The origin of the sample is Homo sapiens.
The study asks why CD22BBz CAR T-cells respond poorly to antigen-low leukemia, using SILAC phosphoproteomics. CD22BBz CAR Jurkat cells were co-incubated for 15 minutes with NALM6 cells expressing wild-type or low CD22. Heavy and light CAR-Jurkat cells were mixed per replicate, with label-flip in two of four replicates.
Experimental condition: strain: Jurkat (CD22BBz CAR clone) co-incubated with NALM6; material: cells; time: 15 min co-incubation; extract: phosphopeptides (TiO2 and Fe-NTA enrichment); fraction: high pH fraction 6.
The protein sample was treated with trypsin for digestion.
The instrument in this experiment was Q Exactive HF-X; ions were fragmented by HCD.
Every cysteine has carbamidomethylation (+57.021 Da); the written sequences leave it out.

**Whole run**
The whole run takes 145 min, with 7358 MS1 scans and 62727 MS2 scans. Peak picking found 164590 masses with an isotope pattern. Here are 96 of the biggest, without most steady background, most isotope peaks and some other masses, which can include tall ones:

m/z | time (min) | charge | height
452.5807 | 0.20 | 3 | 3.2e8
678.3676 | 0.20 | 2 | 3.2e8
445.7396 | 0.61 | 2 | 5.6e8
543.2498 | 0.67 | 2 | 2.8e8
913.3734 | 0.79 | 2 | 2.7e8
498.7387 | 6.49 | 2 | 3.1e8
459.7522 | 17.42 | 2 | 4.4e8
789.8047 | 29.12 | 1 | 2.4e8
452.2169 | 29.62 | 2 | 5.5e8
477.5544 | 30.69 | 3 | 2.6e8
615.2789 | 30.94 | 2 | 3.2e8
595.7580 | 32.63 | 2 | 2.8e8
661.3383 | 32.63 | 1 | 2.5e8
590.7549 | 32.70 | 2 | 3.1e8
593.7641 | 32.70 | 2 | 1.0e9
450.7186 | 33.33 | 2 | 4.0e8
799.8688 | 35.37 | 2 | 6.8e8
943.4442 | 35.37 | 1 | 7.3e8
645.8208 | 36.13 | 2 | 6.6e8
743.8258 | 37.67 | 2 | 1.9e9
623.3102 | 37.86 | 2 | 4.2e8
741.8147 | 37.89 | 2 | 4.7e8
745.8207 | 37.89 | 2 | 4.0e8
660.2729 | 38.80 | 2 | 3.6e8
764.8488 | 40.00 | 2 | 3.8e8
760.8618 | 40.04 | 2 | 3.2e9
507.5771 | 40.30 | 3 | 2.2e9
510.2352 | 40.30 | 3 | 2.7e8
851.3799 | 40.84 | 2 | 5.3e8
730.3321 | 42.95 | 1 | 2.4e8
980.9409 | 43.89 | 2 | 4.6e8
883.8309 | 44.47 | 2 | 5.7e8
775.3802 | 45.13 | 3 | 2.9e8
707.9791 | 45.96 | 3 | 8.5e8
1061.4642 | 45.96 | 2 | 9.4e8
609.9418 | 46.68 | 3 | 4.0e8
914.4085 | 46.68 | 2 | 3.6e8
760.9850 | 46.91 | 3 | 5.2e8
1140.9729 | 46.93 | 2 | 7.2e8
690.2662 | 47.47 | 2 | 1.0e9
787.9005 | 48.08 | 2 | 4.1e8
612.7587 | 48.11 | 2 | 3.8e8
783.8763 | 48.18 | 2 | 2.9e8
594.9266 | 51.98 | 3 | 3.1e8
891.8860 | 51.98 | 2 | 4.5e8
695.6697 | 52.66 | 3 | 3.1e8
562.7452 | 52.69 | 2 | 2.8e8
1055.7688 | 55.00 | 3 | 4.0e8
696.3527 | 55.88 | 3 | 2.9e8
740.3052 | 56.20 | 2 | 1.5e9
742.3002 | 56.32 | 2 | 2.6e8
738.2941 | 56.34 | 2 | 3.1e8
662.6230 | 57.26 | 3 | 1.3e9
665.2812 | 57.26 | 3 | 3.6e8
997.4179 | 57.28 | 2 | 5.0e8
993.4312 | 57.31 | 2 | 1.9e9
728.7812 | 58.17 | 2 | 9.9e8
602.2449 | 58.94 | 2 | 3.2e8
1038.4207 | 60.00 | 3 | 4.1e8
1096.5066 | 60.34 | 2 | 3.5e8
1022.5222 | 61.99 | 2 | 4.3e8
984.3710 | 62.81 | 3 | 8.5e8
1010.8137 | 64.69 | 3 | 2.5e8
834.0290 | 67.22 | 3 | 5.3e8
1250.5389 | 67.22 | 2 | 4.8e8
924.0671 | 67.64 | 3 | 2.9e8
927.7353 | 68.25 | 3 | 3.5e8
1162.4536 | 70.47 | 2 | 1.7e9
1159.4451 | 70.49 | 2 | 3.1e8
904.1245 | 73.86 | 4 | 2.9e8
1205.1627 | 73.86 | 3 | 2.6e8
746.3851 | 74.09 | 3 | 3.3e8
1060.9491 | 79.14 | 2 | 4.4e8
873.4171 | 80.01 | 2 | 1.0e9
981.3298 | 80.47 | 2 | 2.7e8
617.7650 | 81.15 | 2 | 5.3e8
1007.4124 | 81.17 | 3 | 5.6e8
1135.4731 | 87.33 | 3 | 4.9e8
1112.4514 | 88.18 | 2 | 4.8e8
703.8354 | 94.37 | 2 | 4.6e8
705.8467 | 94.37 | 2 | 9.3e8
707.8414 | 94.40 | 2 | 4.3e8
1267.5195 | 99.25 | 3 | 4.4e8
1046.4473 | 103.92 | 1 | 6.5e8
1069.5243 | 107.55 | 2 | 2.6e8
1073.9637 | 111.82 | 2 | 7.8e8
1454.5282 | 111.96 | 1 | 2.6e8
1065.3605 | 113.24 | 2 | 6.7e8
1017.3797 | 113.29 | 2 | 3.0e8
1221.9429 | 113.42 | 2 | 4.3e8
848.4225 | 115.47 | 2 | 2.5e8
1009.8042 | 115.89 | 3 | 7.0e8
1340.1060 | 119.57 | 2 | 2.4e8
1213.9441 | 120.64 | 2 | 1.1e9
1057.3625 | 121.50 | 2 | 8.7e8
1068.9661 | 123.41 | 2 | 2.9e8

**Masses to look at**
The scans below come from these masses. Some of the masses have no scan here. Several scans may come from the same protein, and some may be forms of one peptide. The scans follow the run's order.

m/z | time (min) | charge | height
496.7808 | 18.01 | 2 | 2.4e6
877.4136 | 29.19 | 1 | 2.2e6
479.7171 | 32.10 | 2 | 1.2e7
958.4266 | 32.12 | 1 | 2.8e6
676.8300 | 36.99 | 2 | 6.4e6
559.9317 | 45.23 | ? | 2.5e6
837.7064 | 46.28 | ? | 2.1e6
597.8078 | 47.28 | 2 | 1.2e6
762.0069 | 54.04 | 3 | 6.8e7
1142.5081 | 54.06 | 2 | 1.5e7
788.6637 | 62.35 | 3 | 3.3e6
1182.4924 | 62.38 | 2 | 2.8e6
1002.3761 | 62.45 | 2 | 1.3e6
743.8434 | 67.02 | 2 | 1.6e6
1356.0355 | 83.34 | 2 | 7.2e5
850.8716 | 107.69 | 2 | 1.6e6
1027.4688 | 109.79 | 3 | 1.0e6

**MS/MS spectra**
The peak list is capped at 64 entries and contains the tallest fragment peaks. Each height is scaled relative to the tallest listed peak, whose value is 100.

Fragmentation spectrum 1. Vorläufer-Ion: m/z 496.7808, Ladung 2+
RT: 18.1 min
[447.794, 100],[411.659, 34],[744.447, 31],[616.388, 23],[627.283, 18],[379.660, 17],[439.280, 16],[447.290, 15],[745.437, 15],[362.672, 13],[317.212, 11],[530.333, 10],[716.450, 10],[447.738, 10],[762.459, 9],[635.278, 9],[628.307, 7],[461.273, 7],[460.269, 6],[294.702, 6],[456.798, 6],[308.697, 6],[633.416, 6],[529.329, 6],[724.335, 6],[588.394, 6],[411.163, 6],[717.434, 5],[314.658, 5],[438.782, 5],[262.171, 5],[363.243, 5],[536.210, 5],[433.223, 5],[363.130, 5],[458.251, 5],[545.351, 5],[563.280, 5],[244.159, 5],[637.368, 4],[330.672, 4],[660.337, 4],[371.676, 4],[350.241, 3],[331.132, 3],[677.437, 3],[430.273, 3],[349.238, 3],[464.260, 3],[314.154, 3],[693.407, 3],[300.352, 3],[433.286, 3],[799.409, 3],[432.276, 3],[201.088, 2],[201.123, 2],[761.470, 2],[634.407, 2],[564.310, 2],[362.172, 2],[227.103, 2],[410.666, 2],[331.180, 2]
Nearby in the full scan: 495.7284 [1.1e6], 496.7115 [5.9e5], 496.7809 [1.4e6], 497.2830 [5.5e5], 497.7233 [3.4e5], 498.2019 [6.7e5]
Candidate: SLR[Label:13C(6)]LS[Phospho]AQK[Label:2H(4)] (0.95)
Protein: Targeting protein for Xklp2 (TPX2, Q9ULW0)
Fragment ions: 201.12 b2 +SL, 363.24 b3 +R[Label:13C(6)], 262.17 y2-NH3, 545.35 b5-H3PO4, 616.39 b6-H3PO4, 308.70 b6-H3PO4 2+, 744.45 b7-H3PO4, 447.79 precursor-H3PO4 2+

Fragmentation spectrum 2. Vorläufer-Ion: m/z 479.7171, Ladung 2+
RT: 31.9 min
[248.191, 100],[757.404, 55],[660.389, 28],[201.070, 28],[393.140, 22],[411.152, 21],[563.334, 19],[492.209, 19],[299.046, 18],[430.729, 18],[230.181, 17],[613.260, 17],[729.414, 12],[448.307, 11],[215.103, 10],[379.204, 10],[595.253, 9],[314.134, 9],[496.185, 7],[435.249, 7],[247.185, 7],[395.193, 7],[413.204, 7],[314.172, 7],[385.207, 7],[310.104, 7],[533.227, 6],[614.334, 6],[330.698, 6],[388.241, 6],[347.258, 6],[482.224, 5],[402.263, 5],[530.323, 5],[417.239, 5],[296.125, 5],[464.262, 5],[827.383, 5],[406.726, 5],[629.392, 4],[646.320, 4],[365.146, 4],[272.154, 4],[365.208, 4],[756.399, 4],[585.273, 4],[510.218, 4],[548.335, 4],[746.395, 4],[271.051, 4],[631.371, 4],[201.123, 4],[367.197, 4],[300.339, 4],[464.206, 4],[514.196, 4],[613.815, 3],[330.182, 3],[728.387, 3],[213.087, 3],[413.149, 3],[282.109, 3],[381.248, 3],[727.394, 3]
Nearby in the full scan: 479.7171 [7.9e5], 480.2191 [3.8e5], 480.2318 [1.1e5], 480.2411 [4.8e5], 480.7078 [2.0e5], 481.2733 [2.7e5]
Candidate: MS[Phospho]PDTVPK[Label:2H(4)] (0.99)
Protein: Centrosome-associated protein ALMS1 (ALMS1, Q8TCU4)
Fragment ions: 248.19 y2 +PK[Label:2H(4)], 347.26 y3 +V, 448.31 y4 +T, 563.33 y5 +D, 660.39 y6 +P, 330.70 y6 2+, 827.38 y7 +S[Phospho], 299.05 b2 +MS[Phospho], 230.18 y2-H2O, 729.41 y7-H3PO4, 365.21 y7-H3PO4 2+, 201.07 b2-H3PO4, 413.15 b4-H3PO4, 514.20 b5-H3PO4, 613.26 b6-H3PO4, 271.05 a2, 430.73 precursor-H3PO4 2+, 201.12 int TV, 213.09 int PD, 296.13 int PDT-H2O, 314.13 int PDT, 413.20 int PDTV

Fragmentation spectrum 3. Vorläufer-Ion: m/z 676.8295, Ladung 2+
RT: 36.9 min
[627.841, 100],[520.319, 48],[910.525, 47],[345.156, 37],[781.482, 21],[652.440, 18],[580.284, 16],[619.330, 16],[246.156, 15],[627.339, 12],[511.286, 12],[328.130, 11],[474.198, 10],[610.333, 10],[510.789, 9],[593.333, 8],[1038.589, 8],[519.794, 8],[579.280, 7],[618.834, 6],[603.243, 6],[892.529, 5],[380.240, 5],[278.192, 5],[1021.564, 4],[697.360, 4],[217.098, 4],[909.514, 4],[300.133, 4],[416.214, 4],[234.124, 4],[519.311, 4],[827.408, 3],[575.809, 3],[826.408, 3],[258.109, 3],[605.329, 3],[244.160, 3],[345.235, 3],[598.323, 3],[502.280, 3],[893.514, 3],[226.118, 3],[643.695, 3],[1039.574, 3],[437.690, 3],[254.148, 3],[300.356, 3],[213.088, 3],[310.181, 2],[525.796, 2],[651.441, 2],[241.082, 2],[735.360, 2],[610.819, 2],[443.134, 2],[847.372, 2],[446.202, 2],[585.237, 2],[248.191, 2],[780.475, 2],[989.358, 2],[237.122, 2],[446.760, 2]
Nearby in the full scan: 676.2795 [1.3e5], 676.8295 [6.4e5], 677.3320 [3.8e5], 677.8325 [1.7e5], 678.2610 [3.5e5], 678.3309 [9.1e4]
Candidate: S[Phospho]FQEEK[Label:2H(4)]PLER[Label:13C(6)] (0.99)
Protein: Centrosome-associated protein ALMS1 (ALMS1, Q8TCU4)
Fragment ions: 310.18 y2 +ER[Label:13C(6)], 520.32 y4 +PL, 652.44 y5 +K[Label:2H(4)], 781.48 y6 +E, 910.53 y7 +E, 1038.59 y8 +Q, 519.79 y8 2+, 593.33 y9 2+ +F, 443.13 b3 +S[Phospho]FQ, 446.76 y7-H2O 2+, 1021.56 y8-NH3, 510.79 y8-H2O 2+, 511.29 y8-NH3 2+, 217.10 b2-H3PO4, 345.16 b3-H3PO4, 474.20 b4-H3PO4, 603.24 b5-H3PO4, 735.36 b6-H3PO4, 627.84 precursor-H3PO4 2+, 258.11 int QE

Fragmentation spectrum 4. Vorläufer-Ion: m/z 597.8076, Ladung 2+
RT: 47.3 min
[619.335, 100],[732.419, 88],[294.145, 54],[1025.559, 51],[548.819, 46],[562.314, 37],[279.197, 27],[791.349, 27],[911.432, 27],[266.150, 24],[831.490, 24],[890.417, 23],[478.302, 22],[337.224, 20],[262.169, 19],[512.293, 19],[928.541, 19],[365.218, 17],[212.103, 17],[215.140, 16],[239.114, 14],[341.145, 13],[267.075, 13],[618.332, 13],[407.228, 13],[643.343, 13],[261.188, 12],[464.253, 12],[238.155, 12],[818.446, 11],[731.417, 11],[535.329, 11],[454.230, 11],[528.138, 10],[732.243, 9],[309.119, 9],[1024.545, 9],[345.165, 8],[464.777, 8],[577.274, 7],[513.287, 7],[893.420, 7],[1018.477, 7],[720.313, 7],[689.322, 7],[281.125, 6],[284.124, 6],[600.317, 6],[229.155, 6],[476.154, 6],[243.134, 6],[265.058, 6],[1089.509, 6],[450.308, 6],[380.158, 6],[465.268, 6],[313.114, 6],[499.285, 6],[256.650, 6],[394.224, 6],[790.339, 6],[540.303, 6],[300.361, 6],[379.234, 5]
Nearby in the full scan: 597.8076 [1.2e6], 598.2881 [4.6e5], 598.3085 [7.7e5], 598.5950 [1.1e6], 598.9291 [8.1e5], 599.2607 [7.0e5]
Candidate: VS[Phospho]PVLGPADQK[Label:2H(4)] (0.99)
Protein: Centrosome-associated protein ALMS1 (ALMS1, Q8TCU4)
Fragment ions: 279.20 y2 +QK[Label:2H(4)], 394.22 y3 +D, 562.31 y5 +PA, 619.34 y6 +G, 732.42 y7 +L, 831.49 y8 +V, 928.54 y9 +P, 464.78 y9 2+, 267.08 b2 +VS[Phospho], 261.19 y2-H2O, 262.17 y2-NH3, 499.29 y10-H3PO4 2+, 266.15 b3-H3PO4, 365.22 b4-H3PO4, 478.30 b5-H3PO4, 535.33 b6-H3PO4, 818.45 b9-H3PO4, 548.82 precursor-H3PO4 2+, 265.06 int S[Phospho]P, 284.12 int PAD, 341.15 int GPAD

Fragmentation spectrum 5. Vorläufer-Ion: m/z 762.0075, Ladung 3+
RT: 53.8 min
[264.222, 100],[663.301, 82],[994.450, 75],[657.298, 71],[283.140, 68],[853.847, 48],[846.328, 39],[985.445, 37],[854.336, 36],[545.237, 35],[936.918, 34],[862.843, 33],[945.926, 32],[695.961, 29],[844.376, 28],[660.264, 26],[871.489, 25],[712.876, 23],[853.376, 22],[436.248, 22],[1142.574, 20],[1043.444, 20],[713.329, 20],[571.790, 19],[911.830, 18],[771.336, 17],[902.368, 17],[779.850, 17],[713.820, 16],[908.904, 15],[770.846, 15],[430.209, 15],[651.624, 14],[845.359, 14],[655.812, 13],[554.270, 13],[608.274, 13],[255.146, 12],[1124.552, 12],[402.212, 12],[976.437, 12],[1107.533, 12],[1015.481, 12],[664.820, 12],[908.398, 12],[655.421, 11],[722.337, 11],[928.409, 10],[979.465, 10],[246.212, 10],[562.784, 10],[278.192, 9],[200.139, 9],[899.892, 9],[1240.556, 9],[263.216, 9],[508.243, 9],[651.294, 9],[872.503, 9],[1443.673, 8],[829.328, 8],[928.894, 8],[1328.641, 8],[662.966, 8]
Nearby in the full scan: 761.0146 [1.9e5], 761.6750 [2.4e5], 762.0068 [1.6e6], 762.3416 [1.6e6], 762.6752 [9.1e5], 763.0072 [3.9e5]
Candidate: VVPGQFDDADSS[Phospho]DSENR[Label:13C(6)]DLK[Label:2H(4)] (0.55) or VVPGQFDDADS[Phospho]SDSENR[Label:13C(6)]DLK[Label:2H(4)] (0.40)
These differ only in where the modification sits.
Protein: Serine/threonine-protein kinase RIO1 (RIOK1, Q9BRS2)
Fragment ions (first sequence): 264.22 y2 +LK[Label:2H(4)], 655.42 y5 +NR[Label:13C(6)]D, 871.49 y7 +SE, 436.25 y7 2+, 1240.56 y10 +SS[Phospho]D, 713.82 y12 2+ +AD, 771.34 y13 2+ +D, 902.37 y15 2+ +FD, 1043.44 y18 2+ +PGQ, 695.96 y18 3+, 246.21 y2-H2O, 1142.57 y10-H3PO4, 571.79 y10-H3PO4 2+, 1328.64 y12-H3PO4, 664.82 y12-H3PO4 2+, 1443.67 y13-H3PO4, 722.34 y13-H3PO4 2+, 779.85 y14-H3PO4 2+, 853.38 y15-H3PO4 2+, 945.93 y17-H3PO4 2+, 994.45 y18-H3PO4 2+, 278.19 b3-H2O, 283.14 int PGQ, 430.21 int PGQF, 545.24 int PGQFD, 660.26 int PGQFDD

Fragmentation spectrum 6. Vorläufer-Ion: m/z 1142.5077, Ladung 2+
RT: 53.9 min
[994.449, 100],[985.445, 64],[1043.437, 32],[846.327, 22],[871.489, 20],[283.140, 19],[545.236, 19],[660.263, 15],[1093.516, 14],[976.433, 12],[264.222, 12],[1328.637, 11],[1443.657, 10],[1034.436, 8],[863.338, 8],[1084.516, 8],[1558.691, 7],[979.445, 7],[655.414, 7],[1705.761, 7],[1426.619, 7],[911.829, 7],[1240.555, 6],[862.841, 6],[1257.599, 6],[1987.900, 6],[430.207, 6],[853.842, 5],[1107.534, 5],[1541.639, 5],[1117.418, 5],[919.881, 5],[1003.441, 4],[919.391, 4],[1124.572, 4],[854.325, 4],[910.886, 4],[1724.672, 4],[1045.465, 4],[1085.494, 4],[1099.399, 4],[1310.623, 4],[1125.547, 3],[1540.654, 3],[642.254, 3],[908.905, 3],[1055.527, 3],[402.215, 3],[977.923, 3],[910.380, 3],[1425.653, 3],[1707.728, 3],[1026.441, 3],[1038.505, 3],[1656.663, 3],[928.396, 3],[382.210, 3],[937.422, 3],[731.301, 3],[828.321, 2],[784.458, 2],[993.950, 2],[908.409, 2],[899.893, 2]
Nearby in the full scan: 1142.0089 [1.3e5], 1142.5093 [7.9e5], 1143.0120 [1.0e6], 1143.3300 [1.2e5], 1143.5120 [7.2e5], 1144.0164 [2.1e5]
Candidate: VVPGQFDDADSS[Phospho]DSENR[Label:13C(6)]DLK[Label:2H(4)] (0.60) or VVPGQFDDADS[Phospho]SDSENR[Label:13C(6)]DLK[Label:2H(4)] (0.35)
These differ only in where the modification sits.
Protein: Serine/threonine-protein kinase RIO1 (RIOK1, Q9BRS2)
Fragment ions (first sequence): 264.22 y2 +LK[Label:2H(4)], 655.41 y5 +NR[Label:13C(6)]D, 784.46 y6 +E, 871.49 y7 +S, 1240.56 y10 +SS[Phospho]D, 1426.62 y12 +AD, 1541.64 y13 +D, 1656.66 y14 +D, 1043.44 y18 2+, 1257.60 y11-H3PO4, 1328.64 y12-H3PO4, 1443.66 y13-H3PO4, 1558.69 y14-H3PO4, 1705.76 y15-H3PO4, 1987.90 y18-H3PO4, 994.45 y18-H3PO4 2+, 1034.44 y18-H2O 2+, 1093.52 precursor-H3PO4 2+, 283.14 int PGQ, 382.21 int VPGQ, 430.21 int PGQF, 545.24 int PGQFD, 660.26 int PGQFDD

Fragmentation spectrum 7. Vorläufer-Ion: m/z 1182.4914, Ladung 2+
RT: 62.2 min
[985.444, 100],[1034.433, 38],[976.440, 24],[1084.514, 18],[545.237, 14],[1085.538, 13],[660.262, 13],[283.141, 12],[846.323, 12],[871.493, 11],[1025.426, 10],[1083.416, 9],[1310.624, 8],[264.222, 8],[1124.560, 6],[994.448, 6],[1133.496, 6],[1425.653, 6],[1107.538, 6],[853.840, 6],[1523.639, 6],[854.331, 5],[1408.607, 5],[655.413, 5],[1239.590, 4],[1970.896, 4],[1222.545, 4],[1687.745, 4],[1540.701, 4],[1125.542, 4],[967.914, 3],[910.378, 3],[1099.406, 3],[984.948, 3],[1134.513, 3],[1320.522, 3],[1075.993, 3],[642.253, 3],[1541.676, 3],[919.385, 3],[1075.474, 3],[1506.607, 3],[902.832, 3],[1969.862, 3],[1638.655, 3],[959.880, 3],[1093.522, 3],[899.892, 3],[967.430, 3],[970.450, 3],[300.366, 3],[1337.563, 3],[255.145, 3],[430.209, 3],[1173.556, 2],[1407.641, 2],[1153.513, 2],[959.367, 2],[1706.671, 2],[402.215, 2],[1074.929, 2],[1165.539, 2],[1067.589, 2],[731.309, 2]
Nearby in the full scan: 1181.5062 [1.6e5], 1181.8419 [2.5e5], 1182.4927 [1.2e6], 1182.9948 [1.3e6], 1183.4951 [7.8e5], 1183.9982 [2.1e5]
Candidate: VVPGQFDDADS[Phospho]S[Phospho]DSENR[Label:13C(6)]DLK[Label:2H(4)] (0.95)
Protein: Serine/threonine-protein kinase RIO1 (RIOK1, Q9BRS2)
Fragment ions: 264.22 y2 +LK[Label:2H(4)], 655.41 y5 +NR[Label:13C(6)]D, 871.49 y7 +SE, 1153.51 y9 +S[Phospho]D, 1320.52 y10 +S[Phospho], 1083.42 y18 2+, 1222.55 y10-H3PO4, 1337.56 y11-H3PO4, 1408.61 y12-H3PO4, 1523.64 y13-H3PO4, 1638.66 y14-H3PO4, 1034.43 y18-H3PO4 2+, 1133.50 precursor-H3PO4 2+, 283.14 int PGQ, 430.21 int PGQF, 545.24 int PGQFD, 660.26 int PGQFDD

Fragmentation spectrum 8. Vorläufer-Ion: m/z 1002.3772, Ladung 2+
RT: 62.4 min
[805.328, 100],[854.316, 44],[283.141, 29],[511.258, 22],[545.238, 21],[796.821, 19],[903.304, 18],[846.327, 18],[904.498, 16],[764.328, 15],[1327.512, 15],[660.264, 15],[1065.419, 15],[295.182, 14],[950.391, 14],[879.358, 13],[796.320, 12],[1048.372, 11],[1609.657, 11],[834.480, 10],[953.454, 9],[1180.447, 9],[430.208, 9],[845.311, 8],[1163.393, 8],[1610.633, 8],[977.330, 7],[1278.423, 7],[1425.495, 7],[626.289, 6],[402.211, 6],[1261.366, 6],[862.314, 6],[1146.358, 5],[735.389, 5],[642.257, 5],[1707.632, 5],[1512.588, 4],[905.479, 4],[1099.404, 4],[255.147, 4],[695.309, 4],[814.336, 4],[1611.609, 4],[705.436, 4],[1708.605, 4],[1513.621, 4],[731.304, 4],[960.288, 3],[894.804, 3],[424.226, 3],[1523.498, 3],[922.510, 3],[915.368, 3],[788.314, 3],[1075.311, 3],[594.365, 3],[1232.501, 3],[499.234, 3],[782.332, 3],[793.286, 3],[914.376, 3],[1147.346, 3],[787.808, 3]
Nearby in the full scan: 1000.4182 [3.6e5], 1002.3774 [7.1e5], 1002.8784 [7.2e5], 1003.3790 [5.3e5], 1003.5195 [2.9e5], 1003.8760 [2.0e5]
Against scan 7, this peptide measures about 360.23 Da lighter. Shifted by that mass, divided by the ion's charge: scan 7's y5 to 295.18 (y2 here), y7 to 511.26 (y4 here), y9 to 793.29 (y6 here), y10 to 960.29 (y7 here), y18 2+ to 903.30 (y15 2+ here).
Candidate: VVPGQFDDADS[Phospho]S[Phospho]DSENR[Label:13C(6)] (0.99)
Protein: Serine/threonine-protein kinase RIO1 (RIOK1, Q9BRS2)
Fragment ions: 295.18 y2 +NR[Label:13C(6)], 424.23 y3 +E, 511.26 y4 +S, 626.29 y5 +D, 793.29 y6 +S[Phospho], 960.29 y7 +S[Phospho], 1075.31 y8 +D, 1146.36 y9 +A, 1261.37 y10 +D, 903.30 y15 2+, 695.31 y6-H3PO4, 862.31 y7-H3PO4, 977.33 y8-H3PO4, 1048.37 y9-H3PO4, 1163.39 y10-H3PO4, 1278.42 y11-H3PO4, 1425.50 y12-H3PO4, 1707.63 y15-H3PO4, 854.32 y15-H3PO4 2+, 894.80 y15-NH3 2+, 1611.61 b15-H3PO4, 283.14 int PGQ, 430.21 int PGQF, 545.24 int PGQFD, 660.26 int PGQFDD

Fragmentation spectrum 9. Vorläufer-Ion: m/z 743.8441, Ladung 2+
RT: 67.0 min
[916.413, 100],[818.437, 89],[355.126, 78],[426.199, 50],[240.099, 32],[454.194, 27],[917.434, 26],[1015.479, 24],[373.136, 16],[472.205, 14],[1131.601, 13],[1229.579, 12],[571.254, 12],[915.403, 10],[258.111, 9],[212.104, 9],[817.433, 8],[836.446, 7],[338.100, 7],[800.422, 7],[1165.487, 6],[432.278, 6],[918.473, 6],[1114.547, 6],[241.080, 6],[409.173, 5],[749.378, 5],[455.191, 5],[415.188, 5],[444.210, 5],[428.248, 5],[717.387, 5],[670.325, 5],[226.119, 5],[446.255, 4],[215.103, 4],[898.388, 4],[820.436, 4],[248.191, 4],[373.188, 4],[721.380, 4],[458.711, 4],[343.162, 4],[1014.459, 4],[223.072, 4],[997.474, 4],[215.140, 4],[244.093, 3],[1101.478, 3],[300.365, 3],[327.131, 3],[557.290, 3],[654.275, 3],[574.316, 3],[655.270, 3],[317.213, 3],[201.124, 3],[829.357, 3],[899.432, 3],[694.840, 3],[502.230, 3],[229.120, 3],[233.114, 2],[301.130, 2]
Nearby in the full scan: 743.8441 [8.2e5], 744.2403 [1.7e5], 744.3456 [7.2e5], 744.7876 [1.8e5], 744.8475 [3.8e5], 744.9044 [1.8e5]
Candidate: EQDVVPFQES[Phospho]PK[Label:2H(4)] (0.99)
Protein: SH3 and multiple ankyrin repeat domains protein 1 (SHANK1, Q9Y566)
Fragment ions: 248.19 y2 +PK[Label:2H(4)], 415.19 y3 +S[Phospho], 916.41 y7, 458.71 y7 2+, 1015.48 y8 +V, 1114.55 y9 +V, 1229.58 y10 +D, 258.11 b2 +EQ, 373.14 b3 +D, 472.21 b4 +V, 317.21 y3-H3PO4, 446.26 y4-H3PO4, 574.32 y5-H3PO4, 654.28 y5-H2O, 655.27 y5-NH3, 721.38 y6-H3PO4, 818.44 y7-H3PO4, 997.47 y8-H2O, 1131.60 y10-H3PO4, 240.10 b2-H2O, 241.08 b2-NH3, 355.13 b3-H2O, 454.19 b4-H2O, 444.21 a4, 215.10 int DV, 244.09 int QD, 343.16 int QDV, 373.19 int PFQ, 502.23 int PFQE

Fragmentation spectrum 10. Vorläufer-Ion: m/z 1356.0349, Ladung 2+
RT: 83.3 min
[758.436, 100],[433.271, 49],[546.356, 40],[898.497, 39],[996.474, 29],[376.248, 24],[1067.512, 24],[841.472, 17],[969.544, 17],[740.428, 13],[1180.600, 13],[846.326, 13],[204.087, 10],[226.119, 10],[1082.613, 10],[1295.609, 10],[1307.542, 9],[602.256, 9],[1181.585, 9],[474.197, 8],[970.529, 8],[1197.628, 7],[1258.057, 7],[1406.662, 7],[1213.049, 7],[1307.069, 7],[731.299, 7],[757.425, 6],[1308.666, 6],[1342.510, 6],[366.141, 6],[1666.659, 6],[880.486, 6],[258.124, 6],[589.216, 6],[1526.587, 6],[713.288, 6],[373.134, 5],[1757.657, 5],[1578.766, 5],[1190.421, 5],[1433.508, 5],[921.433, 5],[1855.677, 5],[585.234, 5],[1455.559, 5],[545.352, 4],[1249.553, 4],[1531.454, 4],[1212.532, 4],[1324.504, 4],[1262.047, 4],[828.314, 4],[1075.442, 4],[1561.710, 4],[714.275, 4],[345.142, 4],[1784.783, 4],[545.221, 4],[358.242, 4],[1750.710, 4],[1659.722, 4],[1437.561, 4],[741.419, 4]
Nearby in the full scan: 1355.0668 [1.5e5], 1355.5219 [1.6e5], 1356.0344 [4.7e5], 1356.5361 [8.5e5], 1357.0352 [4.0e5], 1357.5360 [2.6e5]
Candidate: WATDQEDCS[Phospho]DQDLAGT[Phospho]PDLGPQK[Label:2H(4)] (0.99)
Protein: Protein cordon-bleu (COBL, O75128)
Fragment ions: 376.25 y3 +PQK[Label:2H(4)], 433.27 y4 +G, 546.36 y5 +L, 758.44 y7 +PD, 996.47 y9 +GT[Phospho], 1067.51 y10 +A, 1180.60 y11 +L, 1295.61 y12 +D, 258.12 b2 +WA, 474.20 b4 +TD, 602.26 b5 +Q, 731.30 b6 +E, 846.33 b7 +D, 1531.45 b12, 358.24 y3-H2O, 740.43 y7-H2O, 741.42 y7-NH3, 841.47 y8-H3PO4, 921.43 y8-H2O, 898.50 y9-H3PO4, 969.54 y10-H3PO4, 1082.61 y11-H3PO4, 1197.63 y12-H3PO4, 1406.66 y13-NH3, 585.23 b5-NH3, 713.29 b6-H2O, 714.28 b6-NH3, 828.31 b7-H2O, 1190.42 b10-H3PO4, 1433.51 b12-H3PO4, 1855.68 b16-H3PO4, 226.12 int PQ, 345.14 int TDQ, 373.13 int DQE

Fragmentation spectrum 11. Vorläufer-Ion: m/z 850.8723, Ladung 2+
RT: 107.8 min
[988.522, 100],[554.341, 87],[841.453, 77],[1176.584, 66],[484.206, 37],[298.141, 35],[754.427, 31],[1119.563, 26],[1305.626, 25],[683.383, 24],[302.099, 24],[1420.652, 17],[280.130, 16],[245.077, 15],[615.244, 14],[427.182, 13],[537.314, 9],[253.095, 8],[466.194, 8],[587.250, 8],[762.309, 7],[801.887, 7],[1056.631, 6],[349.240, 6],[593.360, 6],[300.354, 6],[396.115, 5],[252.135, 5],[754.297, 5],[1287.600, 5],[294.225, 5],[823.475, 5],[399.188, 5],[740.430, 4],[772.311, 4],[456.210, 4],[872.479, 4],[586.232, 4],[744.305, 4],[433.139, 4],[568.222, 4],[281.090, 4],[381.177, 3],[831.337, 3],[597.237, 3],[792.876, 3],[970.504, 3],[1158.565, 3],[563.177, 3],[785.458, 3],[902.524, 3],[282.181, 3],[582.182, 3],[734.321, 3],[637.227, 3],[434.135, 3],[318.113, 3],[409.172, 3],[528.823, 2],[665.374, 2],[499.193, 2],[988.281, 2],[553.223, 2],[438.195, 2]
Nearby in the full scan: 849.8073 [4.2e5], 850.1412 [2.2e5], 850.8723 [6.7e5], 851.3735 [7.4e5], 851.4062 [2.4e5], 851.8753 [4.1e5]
Candidate: S[Phospho]IDEGMFSAEPYLR[Label:13C(6)] (0.99)
Protein: SH3 and multiple ankyrin repeat domains protein 1 (SHANK1, Q9Y566)
Fragment ions: 294.23 y2 +LR[Label:13C(6)], 554.34 y4 +PY, 683.38 y5 +E, 754.43 y6 +A, 841.45 y7 +S, 988.52 y8 +F, 1119.56 y9 +M, 1176.58 y10 +G, 1305.63 y11 +E, 1420.65 y12 +D, 281.09 b2 +S[Phospho]I, 396.12 b3 +D, 582.18 b5 +EG, 537.31 y4-NH3, 665.37 y5-H2O, 970.50 y8-H2O, 1158.57 y10-H2O, 298.14 b3-H3PO4, 427.18 b4-H3PO4, 484.21 b5-H3PO4, 615.24 b6-H3PO4, 762.31 b7-H3PO4, 253.10 a2, 801.89 precursor-H3PO4 2+, 245.08 int DE, 302.10 int DEG, 318.11 int EGM, 433.14 int DEGM

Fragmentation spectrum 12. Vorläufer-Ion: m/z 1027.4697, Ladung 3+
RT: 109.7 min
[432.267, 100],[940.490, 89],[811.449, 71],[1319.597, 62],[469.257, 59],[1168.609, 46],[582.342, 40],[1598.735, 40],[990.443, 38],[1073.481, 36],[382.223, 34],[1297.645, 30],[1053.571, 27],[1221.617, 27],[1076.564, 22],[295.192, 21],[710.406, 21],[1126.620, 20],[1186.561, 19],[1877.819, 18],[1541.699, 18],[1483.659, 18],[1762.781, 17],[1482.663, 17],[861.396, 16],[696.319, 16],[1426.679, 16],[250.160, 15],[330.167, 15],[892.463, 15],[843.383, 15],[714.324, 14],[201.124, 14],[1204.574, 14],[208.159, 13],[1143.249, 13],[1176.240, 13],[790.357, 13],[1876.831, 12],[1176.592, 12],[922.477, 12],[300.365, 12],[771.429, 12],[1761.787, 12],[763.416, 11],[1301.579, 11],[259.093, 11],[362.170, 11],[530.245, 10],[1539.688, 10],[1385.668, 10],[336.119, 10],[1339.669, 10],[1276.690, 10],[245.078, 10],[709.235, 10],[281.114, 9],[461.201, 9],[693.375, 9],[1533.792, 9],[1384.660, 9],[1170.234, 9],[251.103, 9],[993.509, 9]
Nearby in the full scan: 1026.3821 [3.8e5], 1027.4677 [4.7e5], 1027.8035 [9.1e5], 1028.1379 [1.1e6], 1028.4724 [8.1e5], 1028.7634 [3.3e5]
Candidate: R[Label:13C(6)]SS[Phospho]LPSFETLDYGDEEDIETQLSSSGK[Label:2H(4)] (0.75) or R[Label:13C(6)]S[Phospho]SLPSFETLDYGDEEDIETQLSSSGK[Label:2H(4)] (0.20)
These differ only in where the modification sits.
Protein: Centrosomal protein of 89 kDa (CEP89, Q96ST8)
Fragment ions (first sequence): 208.16 y2 +GK[Label:2H(4)], 295.19 y3 +S, 382.22 y4 +S, 469.26 y5 +S, 582.34 y6 +L, 710.41 y7 +Q, 811.45 y8 +T, 940.49 y9 +E, 1053.57 y10 +I, 1168.61 y11 +D, 1297.65 y12 +E, 1426.68 y13 +E, 1541.70 y14 +D, 1598.74 y15 +G, 1761.79 y16 +Y, 1876.83 y17 +D, 250.16 b2 +R[Label:13C(6)]S, 530.25 b4 +S[Phospho]L, 714.32 b6 +PS, 861.40 b7 +F, 990.44 b8 +E, 1204.57 b10 +TL, 1319.60 b11 +D, 1482.66 b12 +Y, 1539.69 b13 +G, 693.38 y7-NH3, 922.48 y9-H2O, 432.27 b4-H3PO4, 696.32 b6-H2O, 763.42 b7-H3PO4, 843.38 b7-H2O, 892.46 b8-H3PO4, 993.51 b9-H3PO4, 1073.48 b9-H2O, 1186.56 b10-H2O, 1221.62 b11-H3PO4, 1301.58 b11-H2O, 201.12 int LS, 245.08 int DE, 259.09 int EE, 330.17 int TLD, 336.12 int DYG, 461.20 int PSFE, 1483.66 b12 iso1, 1762.78 y16 iso1, 1877.82 y17 iso1

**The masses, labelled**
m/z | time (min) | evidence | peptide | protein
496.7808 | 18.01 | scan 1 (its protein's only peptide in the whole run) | SLR[Label:13C(6)]LS[Phospho]AQK[Label:2H(4)] | TPX2 (rests on one peptide)
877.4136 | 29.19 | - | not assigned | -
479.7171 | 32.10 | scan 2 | MS[Phospho]PDTVPK[Label:2H(4)] | ALMS1
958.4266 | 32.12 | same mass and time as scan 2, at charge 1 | MS[Phospho]PDTVPK[Label:2H(4)] | ALMS1
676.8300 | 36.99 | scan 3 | S[Phospho]FQEEK[Label:2H(4)]PLER[Label:13C(6)] | ALMS1
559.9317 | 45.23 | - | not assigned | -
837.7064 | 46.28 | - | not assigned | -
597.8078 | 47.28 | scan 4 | VS[Phospho]PVLGPADQK[Label:2H(4)] | ALMS1
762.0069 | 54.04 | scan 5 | VVPGQFDDADSS[Phospho]DSENR[Label:13C(6)]DLK[Label:2H(4)] (site uncertain) | RIOK1
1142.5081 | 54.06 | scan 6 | VVPGQFDDADSS[Phospho]DSENR[Label:13C(6)]DLK[Label:2H(4)] (site uncertain) | RIOK1
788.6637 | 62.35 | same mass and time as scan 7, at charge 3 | VVPGQFDDADS[Phospho]S[Phospho]DSENR[Label:13C(6)]DLK[Label:2H(4)] | RIOK1
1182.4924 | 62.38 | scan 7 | VVPGQFDDADS[Phospho]S[Phospho]DSENR[Label:13C(6)]DLK[Label:2H(4)] | RIOK1
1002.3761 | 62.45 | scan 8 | VVPGQFDDADS[Phospho]S[Phospho]DSENR[Label:13C(6)] | RIOK1
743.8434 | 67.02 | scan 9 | EQDVVPFQES[Phospho]PK[Label:2H(4)] | SHANK1
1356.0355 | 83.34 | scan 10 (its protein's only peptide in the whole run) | WATDQEDCS[Phospho]DQDLAGT[Phospho]PDLGPQK[Label:2H(4)] | COBL (rests on one peptide)
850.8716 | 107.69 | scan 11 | S[Phospho]IDEGMFSAEPYLR[Label:13C(6)] | SHANK1
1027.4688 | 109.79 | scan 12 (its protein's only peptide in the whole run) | R[Label:13C(6)]SS[Phospho]LPSFETLDYGDEEDIETQLSSSGK[Label:2H(4)] (site uncertain) | CEP89 (rests on one peptide)

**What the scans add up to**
- Scans 2, 3 and 4: 3 peptides of Centrosome-associated protein ALMS1 (ALMS1, Q8TCU4). These scans cover residues 463-470, 1218-1228 and 2805-2814 of its 4168 residues.
- Scans 5, 6, 7 and 8: 2 peptides of Serine/threonine-protein kinase RIO1 (RIOK1, Q9BRS2). These scans cover residues 11-30 of its 568 residues.
- Scans 9 and 11: 2 peptides of SH3 and multiple ankyrin repeat domains protein 1 (SHANK1, Q9Y566). These scans cover residues 404-415 and 1287-1300 of its 2161 residues.